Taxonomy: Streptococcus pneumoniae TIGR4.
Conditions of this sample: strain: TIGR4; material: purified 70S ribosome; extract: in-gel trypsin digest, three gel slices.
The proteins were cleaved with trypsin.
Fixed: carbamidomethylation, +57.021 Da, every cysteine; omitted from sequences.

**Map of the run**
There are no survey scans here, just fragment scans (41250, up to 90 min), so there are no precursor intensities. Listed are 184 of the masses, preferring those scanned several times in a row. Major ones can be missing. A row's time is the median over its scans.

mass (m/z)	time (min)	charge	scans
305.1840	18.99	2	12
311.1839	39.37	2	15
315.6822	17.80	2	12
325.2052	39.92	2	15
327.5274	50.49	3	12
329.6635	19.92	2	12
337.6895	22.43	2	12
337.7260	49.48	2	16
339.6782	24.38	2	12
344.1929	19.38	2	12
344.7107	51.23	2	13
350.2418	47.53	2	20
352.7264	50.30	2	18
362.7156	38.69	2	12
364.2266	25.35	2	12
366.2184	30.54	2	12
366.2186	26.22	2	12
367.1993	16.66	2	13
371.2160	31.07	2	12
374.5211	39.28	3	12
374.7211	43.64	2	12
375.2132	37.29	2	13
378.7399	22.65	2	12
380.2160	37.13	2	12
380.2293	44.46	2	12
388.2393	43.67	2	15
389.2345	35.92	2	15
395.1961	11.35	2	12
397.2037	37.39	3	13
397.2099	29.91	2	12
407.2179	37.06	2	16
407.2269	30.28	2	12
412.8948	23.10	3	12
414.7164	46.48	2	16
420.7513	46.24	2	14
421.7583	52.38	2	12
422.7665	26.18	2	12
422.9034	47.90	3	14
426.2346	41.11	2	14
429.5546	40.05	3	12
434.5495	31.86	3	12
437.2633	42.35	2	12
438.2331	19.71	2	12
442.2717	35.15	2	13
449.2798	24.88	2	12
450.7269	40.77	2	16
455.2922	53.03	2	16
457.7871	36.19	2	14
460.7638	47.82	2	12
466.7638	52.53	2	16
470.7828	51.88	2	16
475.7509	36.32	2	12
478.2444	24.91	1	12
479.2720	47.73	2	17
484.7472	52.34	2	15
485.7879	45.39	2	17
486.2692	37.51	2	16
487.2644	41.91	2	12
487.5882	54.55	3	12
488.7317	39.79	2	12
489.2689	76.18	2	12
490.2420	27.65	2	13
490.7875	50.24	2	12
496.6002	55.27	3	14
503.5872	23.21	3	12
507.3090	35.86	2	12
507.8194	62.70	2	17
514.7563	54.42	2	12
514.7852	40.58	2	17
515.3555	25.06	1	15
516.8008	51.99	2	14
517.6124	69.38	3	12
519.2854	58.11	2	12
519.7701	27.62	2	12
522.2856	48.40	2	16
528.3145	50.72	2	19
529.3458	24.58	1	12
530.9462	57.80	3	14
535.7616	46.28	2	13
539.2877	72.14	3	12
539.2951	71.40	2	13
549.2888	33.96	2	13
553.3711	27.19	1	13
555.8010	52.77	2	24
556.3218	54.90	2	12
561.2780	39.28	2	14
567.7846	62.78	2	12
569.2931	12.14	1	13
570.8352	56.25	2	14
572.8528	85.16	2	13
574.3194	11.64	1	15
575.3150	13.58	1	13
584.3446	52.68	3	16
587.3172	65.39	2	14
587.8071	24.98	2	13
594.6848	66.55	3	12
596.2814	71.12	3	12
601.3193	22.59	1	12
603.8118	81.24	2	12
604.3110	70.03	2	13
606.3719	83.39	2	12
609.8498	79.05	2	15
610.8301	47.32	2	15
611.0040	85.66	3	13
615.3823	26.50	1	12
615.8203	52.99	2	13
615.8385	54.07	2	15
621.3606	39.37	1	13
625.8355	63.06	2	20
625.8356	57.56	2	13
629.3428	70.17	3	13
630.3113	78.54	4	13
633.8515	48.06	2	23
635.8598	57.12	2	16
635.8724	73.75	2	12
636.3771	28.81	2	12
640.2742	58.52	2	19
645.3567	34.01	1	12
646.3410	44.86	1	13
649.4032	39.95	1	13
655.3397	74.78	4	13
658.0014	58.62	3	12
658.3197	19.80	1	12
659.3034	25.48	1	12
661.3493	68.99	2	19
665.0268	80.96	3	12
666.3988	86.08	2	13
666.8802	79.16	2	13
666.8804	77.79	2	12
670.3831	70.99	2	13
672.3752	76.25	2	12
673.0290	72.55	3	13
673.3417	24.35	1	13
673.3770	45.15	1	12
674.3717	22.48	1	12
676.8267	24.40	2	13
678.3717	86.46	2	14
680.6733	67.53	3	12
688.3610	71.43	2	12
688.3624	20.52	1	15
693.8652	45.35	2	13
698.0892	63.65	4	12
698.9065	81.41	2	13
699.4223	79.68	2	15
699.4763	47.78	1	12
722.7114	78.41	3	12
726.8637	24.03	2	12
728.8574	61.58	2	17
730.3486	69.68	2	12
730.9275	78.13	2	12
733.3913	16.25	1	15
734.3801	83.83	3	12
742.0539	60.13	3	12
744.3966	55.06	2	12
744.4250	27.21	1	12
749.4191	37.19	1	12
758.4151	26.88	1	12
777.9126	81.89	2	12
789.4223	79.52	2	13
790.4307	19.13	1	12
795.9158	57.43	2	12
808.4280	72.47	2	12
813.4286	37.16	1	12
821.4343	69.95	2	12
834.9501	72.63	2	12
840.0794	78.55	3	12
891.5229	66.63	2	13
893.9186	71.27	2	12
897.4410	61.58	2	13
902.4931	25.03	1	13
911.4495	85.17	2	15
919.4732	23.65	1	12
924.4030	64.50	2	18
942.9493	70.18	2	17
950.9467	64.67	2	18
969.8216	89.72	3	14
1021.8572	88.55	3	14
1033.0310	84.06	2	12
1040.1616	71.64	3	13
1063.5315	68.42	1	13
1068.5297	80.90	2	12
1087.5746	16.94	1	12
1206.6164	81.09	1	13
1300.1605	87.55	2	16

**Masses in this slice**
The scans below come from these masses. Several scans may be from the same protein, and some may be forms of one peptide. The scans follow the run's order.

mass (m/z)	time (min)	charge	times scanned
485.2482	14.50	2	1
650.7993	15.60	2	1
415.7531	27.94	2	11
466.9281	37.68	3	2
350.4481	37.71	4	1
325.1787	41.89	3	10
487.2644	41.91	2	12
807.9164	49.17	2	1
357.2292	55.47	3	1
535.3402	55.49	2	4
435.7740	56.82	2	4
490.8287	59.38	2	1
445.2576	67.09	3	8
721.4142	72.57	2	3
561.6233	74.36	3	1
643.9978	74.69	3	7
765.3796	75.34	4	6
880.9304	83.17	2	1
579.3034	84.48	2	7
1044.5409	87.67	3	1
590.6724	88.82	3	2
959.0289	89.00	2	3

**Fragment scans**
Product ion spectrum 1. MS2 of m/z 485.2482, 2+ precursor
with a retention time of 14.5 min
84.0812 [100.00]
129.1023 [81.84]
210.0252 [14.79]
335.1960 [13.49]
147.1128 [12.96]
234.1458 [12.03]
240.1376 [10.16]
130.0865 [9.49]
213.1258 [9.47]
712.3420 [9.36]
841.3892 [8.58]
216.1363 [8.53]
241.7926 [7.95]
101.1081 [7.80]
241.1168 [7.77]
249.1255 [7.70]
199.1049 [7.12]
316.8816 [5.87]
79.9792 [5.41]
Match: KEFTETSK (99%)
Protein: Polyribonucleotide nucleotidyltransferase (pnp, Q97S28)
Assigned peaks:
Imm-K-NH3: 84.08
y1-H2O: 129.10
y3: 335.20
y1: 147.11
y2: 234.15
b2-H2O: 240.14
y1-NH3: 130.09
y6: 712.34
y7: 841.39
y2-H2O: 216.14
a1: 101.11
b2-NH3: 241.12

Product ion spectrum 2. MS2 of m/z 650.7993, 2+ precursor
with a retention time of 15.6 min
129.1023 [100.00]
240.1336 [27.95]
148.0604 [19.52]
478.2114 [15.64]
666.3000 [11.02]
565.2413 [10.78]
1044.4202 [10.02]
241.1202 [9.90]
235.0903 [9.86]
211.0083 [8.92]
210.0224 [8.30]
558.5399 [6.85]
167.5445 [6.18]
Against scan 1, this peptide measures about 331.10 Da heavier. Moved by the same mass: that scan's y1 to 478.21 (y4 here), y2 to 565.24 (y5 here), y3 to 666.30 (y6 here).
Match: KEFTETSKDSE (99%)
Protein: Polyribonucleotide nucleotidyltransferase (pnp, Q97S28)
Assigned peaks:
b2-H2O: 240.13
y1: 148.06
y4: 478.21
y6: 666.30
y5: 565.24
b2-NH3: 241.12
y2: 235.09

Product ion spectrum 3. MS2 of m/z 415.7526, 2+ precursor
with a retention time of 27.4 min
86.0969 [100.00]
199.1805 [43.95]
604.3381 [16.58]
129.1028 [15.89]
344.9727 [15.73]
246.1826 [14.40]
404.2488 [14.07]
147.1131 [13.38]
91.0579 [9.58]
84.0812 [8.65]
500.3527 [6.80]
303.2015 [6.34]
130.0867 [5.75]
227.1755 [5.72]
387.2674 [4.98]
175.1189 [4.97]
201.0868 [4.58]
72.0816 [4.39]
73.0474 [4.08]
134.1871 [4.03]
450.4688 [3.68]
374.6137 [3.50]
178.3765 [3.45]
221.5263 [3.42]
Match: IIAETGVK (99%)
Protein: Polyribonucleotide nucleotidyltransferase (pnp, Q97S28)
Assigned peaks:
Imm-L/I: 86.10
a2: 199.18
y6: 604.34
y1-H2O: 129.10
y2: 246.18
y4: 404.25
y1: 147.11
Imm-K-NH3: 84.08
y3: 303.20
y1-NH3: 130.09
b2: 227.18
AE internal: 201.09
Imm-V: 72.08

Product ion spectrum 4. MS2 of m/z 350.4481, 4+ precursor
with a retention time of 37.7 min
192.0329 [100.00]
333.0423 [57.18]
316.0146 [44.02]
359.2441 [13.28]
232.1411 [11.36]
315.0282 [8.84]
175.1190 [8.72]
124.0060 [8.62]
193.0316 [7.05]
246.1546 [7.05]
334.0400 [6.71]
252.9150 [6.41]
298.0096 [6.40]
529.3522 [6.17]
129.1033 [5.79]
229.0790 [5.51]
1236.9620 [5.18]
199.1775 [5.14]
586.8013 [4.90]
Match: LITEDKVRPDGR (90%)
Protein: Polyribonucleotide nucleotidyltransferase (pnp, Q97S28)
Assigned peaks:
y2: 232.14
y1: 175.12
a2: 199.18
y10++: 586.80

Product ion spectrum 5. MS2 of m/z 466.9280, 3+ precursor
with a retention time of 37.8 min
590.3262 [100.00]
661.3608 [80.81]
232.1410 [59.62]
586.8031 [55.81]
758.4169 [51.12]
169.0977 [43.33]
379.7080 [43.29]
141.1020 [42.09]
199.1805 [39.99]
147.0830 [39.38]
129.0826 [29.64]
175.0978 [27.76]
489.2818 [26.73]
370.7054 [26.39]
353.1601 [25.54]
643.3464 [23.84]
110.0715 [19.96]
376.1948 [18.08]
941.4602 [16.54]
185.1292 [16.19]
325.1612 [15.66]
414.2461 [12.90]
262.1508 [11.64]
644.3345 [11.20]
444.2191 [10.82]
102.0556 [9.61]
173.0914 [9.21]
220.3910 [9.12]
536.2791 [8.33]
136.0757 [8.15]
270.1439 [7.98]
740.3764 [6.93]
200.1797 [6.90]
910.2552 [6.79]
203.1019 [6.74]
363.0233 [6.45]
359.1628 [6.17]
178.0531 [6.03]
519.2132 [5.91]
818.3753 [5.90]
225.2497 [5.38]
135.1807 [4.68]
Match: LITEDKVRPDGR (99%)
Protein: Polyribonucleotide nucleotidyltransferase (pnp, Q97S28)
Assigned peaks:
y2: 232.14
y10++: 586.80
a2: 199.18
y11++: 643.35
y7++: 414.25
y4: 444.22
Imm-E: 102.06
y9++: 536.28

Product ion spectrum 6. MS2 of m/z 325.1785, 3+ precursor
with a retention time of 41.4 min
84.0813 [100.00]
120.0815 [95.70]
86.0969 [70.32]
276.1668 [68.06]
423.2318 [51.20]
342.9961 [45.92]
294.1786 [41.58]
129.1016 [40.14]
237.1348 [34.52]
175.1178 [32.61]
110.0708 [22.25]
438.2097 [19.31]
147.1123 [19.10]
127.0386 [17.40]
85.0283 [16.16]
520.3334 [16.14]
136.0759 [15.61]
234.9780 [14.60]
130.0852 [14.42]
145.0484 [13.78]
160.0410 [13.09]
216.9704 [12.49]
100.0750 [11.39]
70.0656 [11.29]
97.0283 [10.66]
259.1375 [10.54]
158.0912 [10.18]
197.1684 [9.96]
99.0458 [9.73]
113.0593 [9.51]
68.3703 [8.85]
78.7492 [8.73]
Match: VHGSGLFTR (99%)
Protein: Polyribonucleotide nucleotidyltransferase (pnp, Q97S28)
Assigned peaks:
Imm-F: 120.08
Imm-L/I: 86.10
y2: 276.17
y3: 423.23
b2: 237.13
y1: 175.12
Imm-H: 110.07
b5: 438.21
y2-NH3: 259.14
y1-NH3: 158.09

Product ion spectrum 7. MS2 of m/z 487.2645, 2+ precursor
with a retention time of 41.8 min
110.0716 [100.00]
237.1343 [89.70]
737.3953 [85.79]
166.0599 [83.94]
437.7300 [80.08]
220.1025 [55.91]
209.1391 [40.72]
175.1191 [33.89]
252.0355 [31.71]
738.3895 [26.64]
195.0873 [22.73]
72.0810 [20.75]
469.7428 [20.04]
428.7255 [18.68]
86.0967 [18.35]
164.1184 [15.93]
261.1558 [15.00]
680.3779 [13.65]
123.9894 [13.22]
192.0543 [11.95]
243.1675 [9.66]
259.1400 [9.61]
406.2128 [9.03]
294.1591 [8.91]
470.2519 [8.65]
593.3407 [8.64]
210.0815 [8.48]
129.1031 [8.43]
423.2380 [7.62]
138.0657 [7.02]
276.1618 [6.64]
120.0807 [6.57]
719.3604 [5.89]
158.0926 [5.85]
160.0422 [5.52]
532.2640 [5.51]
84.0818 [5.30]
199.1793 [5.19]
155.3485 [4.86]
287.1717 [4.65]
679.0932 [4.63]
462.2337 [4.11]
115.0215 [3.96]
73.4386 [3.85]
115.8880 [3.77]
Same neutral mass as scan 6, in a different charge state and at about the same time. The peaks in common include scan 6's b2, y1 and y3.
Match: VHGSGLFTR (99%)
Protein: Polyribonucleotide nucleotidyltransferase (pnp, Q97S28)
Assigned peaks:
Imm-H: 110.07
b2: 237.13
y7: 737.40
y8++: 437.73
a2: 209.14
y1: 175.12
HG internal: 195.09
Imm-V: 72.08
y8-H2O++: 428.73
Imm-L/I: 86.10
y6: 680.38
y2-NH3: 259.14
y3-NH3: 406.21
b3: 294.16
y5: 593.34
y3: 423.24
Imm-F: 120.08
y1-NH3: 158.09

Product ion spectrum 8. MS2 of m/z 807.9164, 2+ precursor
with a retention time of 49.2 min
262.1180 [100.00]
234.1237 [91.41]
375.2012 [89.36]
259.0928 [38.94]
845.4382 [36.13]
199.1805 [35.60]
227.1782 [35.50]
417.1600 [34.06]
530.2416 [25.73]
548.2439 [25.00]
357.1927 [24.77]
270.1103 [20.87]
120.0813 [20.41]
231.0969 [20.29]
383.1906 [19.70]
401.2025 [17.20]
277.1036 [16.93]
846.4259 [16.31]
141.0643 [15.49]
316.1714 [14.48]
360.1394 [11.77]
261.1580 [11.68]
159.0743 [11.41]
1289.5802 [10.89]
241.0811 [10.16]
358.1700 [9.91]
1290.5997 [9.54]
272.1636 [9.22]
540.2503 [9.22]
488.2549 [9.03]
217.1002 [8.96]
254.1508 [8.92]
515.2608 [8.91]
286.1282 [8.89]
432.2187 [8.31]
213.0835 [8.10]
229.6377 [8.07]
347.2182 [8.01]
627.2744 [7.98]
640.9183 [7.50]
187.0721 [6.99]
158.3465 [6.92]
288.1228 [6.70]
Match: ILVGEEEPTSGEINK (90%)
Protein: ABC transporter ATP-binding protein (yheS_4, A0A0U0JSP1)
Assigned peaks:
y8: 845.44
a2: 199.18
b2: 227.18
y2: 261.16
y12: 1289.58

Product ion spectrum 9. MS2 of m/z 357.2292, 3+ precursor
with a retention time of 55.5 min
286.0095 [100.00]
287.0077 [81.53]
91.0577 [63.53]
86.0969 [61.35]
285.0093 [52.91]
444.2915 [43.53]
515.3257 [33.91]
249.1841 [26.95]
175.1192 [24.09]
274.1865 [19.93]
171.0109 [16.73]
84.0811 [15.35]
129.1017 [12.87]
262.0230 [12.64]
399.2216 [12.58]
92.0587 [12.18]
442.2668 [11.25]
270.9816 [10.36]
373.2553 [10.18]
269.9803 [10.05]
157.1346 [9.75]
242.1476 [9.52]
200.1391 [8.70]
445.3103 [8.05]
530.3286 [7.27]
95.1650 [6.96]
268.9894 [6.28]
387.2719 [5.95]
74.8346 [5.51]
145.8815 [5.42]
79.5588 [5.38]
Match: AKEIIAGLVR (99%)
Protein: Polyribonucleotide nucleotidyltransferase (pnp, Q97S28)
Assigned peaks:
Imm-L/I: 86.10
y4: 444.29
y5: 515.33
y1: 175.12
y2: 274.19
Imm-K-NH3: 84.08
b2-NH3++: 92.06
b4: 442.27
IAG internal: 242.15
b2: 200.14
y3: 387.27

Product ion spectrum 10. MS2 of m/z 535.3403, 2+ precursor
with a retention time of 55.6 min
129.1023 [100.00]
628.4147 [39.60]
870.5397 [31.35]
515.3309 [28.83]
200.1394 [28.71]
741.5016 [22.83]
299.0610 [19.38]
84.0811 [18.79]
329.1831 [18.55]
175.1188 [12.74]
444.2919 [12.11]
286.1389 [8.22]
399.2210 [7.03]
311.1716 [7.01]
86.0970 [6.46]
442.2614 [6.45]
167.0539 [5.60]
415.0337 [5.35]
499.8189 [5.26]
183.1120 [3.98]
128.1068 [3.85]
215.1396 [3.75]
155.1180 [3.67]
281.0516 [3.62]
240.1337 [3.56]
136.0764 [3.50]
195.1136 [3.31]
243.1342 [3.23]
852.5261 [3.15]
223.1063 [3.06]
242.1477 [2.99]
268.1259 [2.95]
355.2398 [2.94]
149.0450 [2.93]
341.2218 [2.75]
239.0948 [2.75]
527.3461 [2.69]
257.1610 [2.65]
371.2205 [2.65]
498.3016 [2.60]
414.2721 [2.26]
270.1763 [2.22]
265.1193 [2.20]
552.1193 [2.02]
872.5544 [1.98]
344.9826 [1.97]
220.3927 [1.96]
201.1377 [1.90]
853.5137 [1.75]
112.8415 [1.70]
Same neutral mass as scan 9, in a different charge state and at about the same time. Shared peaks include scan 9's b2, b4, y1, y4 and y5.
Match: AKEIIAGLVR (99%)
Protein: Polyribonucleotide nucleotidyltransferase (pnp, Q97S28)
Assigned peaks:
y6: 628.41
y8: 870.54
y5: 515.33
b2: 200.14
y7: 741.50
Imm-K-NH3: 84.08
b3: 329.18
y1: 175.12
y4: 444.29
b3-H2O: 311.17
Imm-L/I: 86.10
b4: 442.26
y9++: 499.82
b2-NH3: 183.11
EI-CO internal: 215.14
EI internal: 243.13
y8-H2O: 852.53
IAG internal: 242.15
y2-NH3: 257.16
y5-NH3: 498.30
a4: 414.27
y8-NH3: 853.51

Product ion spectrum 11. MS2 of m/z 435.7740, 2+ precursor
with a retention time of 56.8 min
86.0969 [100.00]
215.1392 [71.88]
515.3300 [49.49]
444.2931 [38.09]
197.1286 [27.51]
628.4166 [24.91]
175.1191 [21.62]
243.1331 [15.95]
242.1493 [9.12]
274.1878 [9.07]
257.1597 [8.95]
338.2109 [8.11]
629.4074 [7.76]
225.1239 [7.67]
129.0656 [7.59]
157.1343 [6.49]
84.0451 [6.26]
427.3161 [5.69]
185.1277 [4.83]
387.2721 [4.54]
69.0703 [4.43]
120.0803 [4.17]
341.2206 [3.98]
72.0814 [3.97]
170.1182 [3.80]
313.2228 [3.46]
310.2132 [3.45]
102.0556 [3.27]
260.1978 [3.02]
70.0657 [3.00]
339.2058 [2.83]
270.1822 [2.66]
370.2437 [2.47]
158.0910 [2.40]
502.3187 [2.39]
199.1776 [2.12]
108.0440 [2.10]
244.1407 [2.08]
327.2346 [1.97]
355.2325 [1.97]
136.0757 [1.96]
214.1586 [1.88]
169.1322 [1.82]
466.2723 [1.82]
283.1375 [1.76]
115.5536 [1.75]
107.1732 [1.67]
Against scan 9, the neutral mass is about 199.13 Da lighter. The peaks in common include scan 9's y1, y2, y3, y4 and y5. Shifted by that mass: scan 9's b4 to 243.13 (b2 here).
Match: EIIAGLVR (99%)
Protein: Polyribonucleotide nucleotidyltransferase (pnp, Q97S28)
Assigned peaks:
Imm-L/I: 86.10
a2: 215.14
y5: 515.33
y4: 444.29
y6: 628.42
y1: 175.12
b2: 243.13
IAG internal: 242.15
y2: 274.19
y2-NH3: 257.16
b3-H2O: 338.21
b2-H2O: 225.12
AG internal: 129.07
IA-CO internal: 157.13
Imm-E-H2O: 84.05
IA internal: 185.13
y3: 387.27
AGLV internal: 341.22
Imm-V: 72.08
a1: 102.06
GLV internal: 270.18
y3-NH3: 370.24
y1-NH3: 158.09
IIAG internal: 355.23

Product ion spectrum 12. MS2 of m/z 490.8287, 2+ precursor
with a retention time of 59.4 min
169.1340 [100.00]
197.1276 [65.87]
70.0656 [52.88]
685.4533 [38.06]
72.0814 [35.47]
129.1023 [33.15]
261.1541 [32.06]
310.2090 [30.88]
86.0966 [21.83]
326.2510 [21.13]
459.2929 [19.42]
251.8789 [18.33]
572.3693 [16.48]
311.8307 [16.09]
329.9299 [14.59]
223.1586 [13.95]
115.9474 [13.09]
Match: VPVILVVNK (99%)
Protein: GTPase Era (era, P0A3C3)
Assigned peaks:
a2: 169.13
b2: 197.13
Imm-P: 70.07
y6: 685.45
Imm-V: 72.08
y1-H2O: 129.10
y2: 261.15
PVI internal: 310.21
Imm-L/I: 86.10
y4: 459.29
y5: 572.37

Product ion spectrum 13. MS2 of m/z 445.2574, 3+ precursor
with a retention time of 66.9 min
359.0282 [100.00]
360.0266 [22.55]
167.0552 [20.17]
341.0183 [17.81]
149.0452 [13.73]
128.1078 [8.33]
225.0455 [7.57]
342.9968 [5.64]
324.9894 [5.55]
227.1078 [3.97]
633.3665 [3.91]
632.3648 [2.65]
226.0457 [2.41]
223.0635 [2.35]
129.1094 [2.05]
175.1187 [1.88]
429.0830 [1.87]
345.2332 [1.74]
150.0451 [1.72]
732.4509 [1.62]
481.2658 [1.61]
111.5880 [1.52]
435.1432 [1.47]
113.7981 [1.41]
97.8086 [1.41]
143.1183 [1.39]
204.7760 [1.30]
Match: VDEVYRAKVVR (35%)
Protein: Polyribonucleotide nucleotidyltransferase (pnp, Q97S28), if the peptide is right
Assigned peaks:
y1: 175.12
b8++: 481.27

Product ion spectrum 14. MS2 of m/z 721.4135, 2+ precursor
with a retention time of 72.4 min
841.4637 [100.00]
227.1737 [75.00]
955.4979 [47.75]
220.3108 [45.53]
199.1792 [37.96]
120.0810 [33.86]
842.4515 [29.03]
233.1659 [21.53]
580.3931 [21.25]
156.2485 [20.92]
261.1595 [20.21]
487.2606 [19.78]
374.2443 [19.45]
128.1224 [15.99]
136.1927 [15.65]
Match: ILFLNPGSISQPR (90%)
Protein: Phosphoesterase (SP_1879, A0A0H2URP5)
Assigned peaks:
y8: 841.46
b2: 227.17
y9: 955.50
a2: 199.18
Imm-F: 120.08
LF-CO internal: 233.17
LF internal: 261.16
y4: 487.26
b3: 374.24

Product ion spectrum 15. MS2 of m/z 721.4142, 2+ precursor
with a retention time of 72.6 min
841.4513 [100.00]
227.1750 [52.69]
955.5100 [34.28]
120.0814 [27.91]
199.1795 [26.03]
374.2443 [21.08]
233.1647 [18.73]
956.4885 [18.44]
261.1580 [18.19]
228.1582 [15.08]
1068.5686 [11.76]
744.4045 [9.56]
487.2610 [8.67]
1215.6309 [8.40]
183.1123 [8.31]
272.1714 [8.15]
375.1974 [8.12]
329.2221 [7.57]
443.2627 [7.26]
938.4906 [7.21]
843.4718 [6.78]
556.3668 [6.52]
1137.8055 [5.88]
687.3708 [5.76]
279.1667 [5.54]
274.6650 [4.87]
Same precursor as scan 14 and at about the same time. Recurring here: scan 14's b2, b3, y4, y8 and y9.
Match: ILFLNPGSISQPR (99%)
Protein: Phosphoesterase (SP_1879, A0A0H2URP5)
Assigned peaks:
y8: 841.45
b2: 227.18
y9: 955.51
Imm-F: 120.08
a2: 199.18
b3: 374.24
LF-CO internal: 233.16
LF internal: 261.16
y10: 1068.57
y7: 744.40
y4: 487.26
y11: 1215.63
y2: 272.17
y6: 687.37

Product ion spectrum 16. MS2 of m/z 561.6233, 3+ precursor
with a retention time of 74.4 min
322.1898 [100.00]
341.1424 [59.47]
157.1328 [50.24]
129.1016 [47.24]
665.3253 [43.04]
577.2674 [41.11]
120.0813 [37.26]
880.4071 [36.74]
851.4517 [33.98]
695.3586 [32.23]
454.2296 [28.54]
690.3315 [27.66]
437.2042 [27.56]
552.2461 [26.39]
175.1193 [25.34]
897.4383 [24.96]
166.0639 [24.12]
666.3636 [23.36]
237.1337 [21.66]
Match: VHPDQLLSQIDDFR (99%)
Protein: GTPase Era (era, P0A3C3)
Assigned peaks:
y2: 322.19
y5: 665.33
b5: 577.27
Imm-F: 120.08
y7: 880.41
PDQL internal: 454.23
y4: 552.25
y1: 175.12
b2: 237.13

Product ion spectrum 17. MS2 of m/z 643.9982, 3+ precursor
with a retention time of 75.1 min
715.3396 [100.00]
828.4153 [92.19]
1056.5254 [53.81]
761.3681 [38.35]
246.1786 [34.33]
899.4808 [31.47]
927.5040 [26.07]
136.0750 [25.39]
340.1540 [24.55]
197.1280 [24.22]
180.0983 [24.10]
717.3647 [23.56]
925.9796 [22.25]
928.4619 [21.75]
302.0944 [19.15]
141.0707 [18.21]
Match: TNRVEDLVEIGDEVDVK (90%)
Protein: Polyribonucleotide nucleotidyltransferase (pnp, Q97S28)
Assigned peaks:
b6: 715.34
b7: 828.42
b9: 1056.53
y7: 761.37
y2: 246.18
b8: 927.50

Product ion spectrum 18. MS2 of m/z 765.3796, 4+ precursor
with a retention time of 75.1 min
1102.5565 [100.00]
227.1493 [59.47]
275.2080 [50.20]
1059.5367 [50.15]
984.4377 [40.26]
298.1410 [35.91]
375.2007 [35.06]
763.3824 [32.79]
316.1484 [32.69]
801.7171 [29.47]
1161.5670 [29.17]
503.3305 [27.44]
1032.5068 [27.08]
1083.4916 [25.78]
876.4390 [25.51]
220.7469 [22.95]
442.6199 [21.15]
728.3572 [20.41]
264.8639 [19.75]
Match: none found

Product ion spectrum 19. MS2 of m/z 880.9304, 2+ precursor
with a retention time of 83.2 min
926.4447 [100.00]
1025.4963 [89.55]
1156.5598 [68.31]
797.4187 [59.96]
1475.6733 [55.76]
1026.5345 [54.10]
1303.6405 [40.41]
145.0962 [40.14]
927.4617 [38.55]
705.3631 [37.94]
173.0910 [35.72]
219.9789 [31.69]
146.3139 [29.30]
Match: TALGDFMVESAYSTLR (90%)
Protein: GTPase Era (era, P0A3C3)
Assigned peaks:
y8: 926.44
y10: 1156.56
y7: 797.42
y13: 1475.67
y11: 1303.64
a2: 145.10
b2: 173.09

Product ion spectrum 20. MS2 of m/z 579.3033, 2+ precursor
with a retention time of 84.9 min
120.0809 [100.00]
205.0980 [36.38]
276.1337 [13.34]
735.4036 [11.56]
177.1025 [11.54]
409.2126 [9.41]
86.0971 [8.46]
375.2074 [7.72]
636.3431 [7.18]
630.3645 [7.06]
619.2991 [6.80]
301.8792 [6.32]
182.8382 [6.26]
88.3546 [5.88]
Match: FGAFVNLFDK (99%)
Protein: Polyribonucleotide nucleotidyltransferase (pnp, Q97S28)
Assigned peaks:
Imm-F: 120.08
b2: 205.10
b3: 276.13
y6: 735.40
a2: 177.10
y3: 409.21
Imm-L/I: 86.10
NLF internal: 375.21
y5: 636.34
b6-NH3: 619.30

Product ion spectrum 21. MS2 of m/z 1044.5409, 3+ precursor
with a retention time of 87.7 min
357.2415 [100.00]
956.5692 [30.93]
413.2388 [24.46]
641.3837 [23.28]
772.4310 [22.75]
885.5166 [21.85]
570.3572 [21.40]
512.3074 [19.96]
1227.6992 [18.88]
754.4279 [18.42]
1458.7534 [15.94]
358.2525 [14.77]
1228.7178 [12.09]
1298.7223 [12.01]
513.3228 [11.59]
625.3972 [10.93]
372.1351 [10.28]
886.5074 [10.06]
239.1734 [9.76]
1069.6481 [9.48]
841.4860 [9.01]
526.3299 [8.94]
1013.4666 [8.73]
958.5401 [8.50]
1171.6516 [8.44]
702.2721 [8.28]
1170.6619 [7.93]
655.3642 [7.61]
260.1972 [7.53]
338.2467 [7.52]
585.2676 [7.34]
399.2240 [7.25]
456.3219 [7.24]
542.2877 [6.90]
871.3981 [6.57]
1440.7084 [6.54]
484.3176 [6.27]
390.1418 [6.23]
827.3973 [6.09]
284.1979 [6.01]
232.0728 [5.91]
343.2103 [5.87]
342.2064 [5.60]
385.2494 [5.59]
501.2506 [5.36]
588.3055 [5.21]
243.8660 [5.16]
Match: LVAEVLESN[+0.9840]GSSSQASICAGTLALMAGGVPIK (45%) or LVAEVLESNGSSSQASICAGTLALMAGGVPIK as its M+1 isotope (40%)
Protein: Polyribonucleotide nucleotidyltransferase (pnp, Q97S28)
Assigned peaks for the leading candidate:
y10: 956.57
b4: 413.24
y8: 772.43
y9: 885.52
y6: 570.36
b5: 512.31
y13: 1227.70
b7: 754.43
y15: 1458.75
b6: 625.40
y11: 1069.65
y2: 260.20
VAEV internal: 399.22
y4: 456.32
CAGT internal: 390.14
b3: 284.20

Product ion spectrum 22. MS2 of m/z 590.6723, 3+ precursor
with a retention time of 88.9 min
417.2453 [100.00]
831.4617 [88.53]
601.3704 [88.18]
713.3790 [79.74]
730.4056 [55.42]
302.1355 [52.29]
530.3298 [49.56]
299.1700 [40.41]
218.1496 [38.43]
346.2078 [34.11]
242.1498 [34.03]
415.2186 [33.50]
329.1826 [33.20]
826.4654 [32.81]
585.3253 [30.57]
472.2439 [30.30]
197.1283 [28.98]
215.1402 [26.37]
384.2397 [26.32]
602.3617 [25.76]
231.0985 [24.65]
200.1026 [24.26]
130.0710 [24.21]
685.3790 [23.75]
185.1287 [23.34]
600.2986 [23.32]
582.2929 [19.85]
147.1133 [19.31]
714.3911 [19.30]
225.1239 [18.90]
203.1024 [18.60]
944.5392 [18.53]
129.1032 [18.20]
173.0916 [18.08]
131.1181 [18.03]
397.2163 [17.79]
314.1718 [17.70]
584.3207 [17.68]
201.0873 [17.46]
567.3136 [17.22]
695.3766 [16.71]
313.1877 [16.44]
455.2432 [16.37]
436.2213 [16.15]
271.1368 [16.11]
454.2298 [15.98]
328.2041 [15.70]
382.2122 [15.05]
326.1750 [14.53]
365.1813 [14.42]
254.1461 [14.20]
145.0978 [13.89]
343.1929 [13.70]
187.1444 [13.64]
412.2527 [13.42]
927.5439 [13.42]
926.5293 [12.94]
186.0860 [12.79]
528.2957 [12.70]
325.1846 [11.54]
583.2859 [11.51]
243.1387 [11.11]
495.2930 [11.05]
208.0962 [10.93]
Match: IQGITAEILTEALAQAK (99%)
Protein: Polyribonucleotide nucleotidyltransferase (pnp, Q97S28)
Assigned peaks:
y4: 417.25
y8: 831.46
y6: 601.37
b7: 713.38
y7: 730.41
TAE internal: 302.14
y5: 530.33
b3: 299.17
y2: 218.15
y3: 346.21
b2: 242.15
ITAE internal: 415.22
y3-NH3: 329.18
b8: 826.47
y11-NH3++: 585.33
IT-H2O internal: 197.13
IT internal: 215.14
TE internal: 231.10
AQ internal: 200.10
AL internal: 185.13
y1: 147.11
b2-NH3: 225.12
TE-CO internal: 203.10
y9: 944.54
y1-H2O: 129.10
TA internal: 173.09
AEI internal: 314.17
AE internal: 201.09
b6-NH3: 567.31
b7-H2O: 695.38
LAQ internal: 313.19
TA-CO internal: 145.10
IT-CO internal: 187.14
b4: 412.25
y9-H2O: 926.53
QG internal: 186.09
b5-H2O: 495.29

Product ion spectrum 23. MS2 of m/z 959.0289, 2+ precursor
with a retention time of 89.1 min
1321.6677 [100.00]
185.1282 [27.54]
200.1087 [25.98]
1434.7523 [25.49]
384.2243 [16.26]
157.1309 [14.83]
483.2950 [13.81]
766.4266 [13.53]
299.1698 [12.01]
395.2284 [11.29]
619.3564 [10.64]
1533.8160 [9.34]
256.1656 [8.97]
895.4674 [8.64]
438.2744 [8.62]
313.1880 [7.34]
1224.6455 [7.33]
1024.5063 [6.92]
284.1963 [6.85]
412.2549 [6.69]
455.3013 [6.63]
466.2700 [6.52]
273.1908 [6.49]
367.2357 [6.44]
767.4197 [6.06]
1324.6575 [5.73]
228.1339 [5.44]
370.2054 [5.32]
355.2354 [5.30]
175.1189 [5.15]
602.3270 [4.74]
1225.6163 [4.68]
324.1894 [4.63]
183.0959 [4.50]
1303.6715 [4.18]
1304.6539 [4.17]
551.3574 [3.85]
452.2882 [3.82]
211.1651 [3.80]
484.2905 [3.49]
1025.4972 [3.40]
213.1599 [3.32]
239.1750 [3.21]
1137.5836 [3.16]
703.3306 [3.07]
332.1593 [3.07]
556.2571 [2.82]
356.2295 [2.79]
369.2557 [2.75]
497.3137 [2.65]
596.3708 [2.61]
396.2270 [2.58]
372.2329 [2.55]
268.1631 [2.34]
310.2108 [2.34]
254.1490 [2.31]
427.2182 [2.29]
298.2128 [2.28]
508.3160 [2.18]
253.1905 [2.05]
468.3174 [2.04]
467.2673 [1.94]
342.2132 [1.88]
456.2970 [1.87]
Match: ALAQVLPSLEEFPYAIR (99%)
Protein: Polyribonucleotide nucleotidyltransferase (pnp, Q97S28)
Assigned peaks:
y11: 1321.67
b2: 185.13
y12: 1434.75
b4: 384.22
a2: 157.13
b5: 483.30
y6: 766.43
AQV internal: 299.17
y5: 619.36
y13: 1533.82
b3: 256.17
y7: 895.47
QVLP internal: 438.27
LAQ internal: 313.19
y10: 1224.65
y8: 1024.51
LAQV internal: 412.25
a5: 455.30
b5-NH3: 466.27
y13++: 767.42
QV internal: 228.13
y1: 175.12
y5-NH3: 602.33
y11-H2O: 1303.67
y11-NH3: 1304.65
VL internal: 213.16
y9: 1137.58
PSLEEF internal: 703.33
PYA internal: 332.16
PSLEE internal: 556.26
a4: 356.23
b6: 596.37
VLP internal: 310.21
PSLE internal: 427.22
y3-NH3: 342.21

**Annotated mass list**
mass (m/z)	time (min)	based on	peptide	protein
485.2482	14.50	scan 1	KEFTETSK	pnp
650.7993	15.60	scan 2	KEFTETSKDSE	pnp
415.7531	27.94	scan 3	IIAETGVK	pnp
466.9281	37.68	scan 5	LITEDKVRPDGR	pnp
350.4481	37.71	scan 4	LITEDKVRPDGR	pnp
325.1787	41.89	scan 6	VHGSGLFTR	pnp
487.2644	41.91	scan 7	VHGSGLFTR	pnp
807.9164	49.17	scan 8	ILVGEEEPTSGEINK	ABC transporter ATP-binding protein (A0A0U0JSP1)
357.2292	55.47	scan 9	AKEIIAGLVR	pnp
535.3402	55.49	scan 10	AKEIIAGLVR	pnp
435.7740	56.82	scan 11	EIIAGLVR	pnp
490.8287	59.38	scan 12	VPVILVVNK	era
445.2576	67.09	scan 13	VDEVYRAKVVR (only a guess)	pnp, if the peptide is right
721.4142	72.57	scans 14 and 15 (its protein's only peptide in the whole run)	ILFLNPGSISQPR	Phosphoesterase (A0A0H2URP5) (rests on one peptide)
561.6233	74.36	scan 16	VHPDQLLSQIDDFR	era
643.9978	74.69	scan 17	TNRVEDLVEIGDEVDVK	pnp
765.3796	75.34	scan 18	no label	-
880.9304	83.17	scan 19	TALGDFMVESAYSTLR	era
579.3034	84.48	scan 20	FGAFVNLFDK	pnp
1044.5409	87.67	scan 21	LVAEVLESN[+0.9840]GSSSQASICAGTLALMAGGVPIK (uncertain)	pnp
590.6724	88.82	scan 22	IQGITAEILTEALAQAK	pnp
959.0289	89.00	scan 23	ALAQVLPSLEEFPYAIR	pnp

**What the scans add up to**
- Scans 1, 2, 3, 4, 5, 6, 7, 9, 10, 11, 17, 20, 21, 22 and 23: 12 peptides of Polyribonucleotide nucleotidyltransferase (pnp, Q97S28). These scans cover residues 311-322, 340-348, 413-461, 514-530, 582-589, 611-620, 638-647, 662-678 and 727-737 of its 737 residues. Scan 13 may belong here too.
- Scans 12, 16 and 19: 3 peptides of GTPase Era (era, P0A3C3). These scans cover residues 68-83, 114-122 and 126-139 of its 299 residues.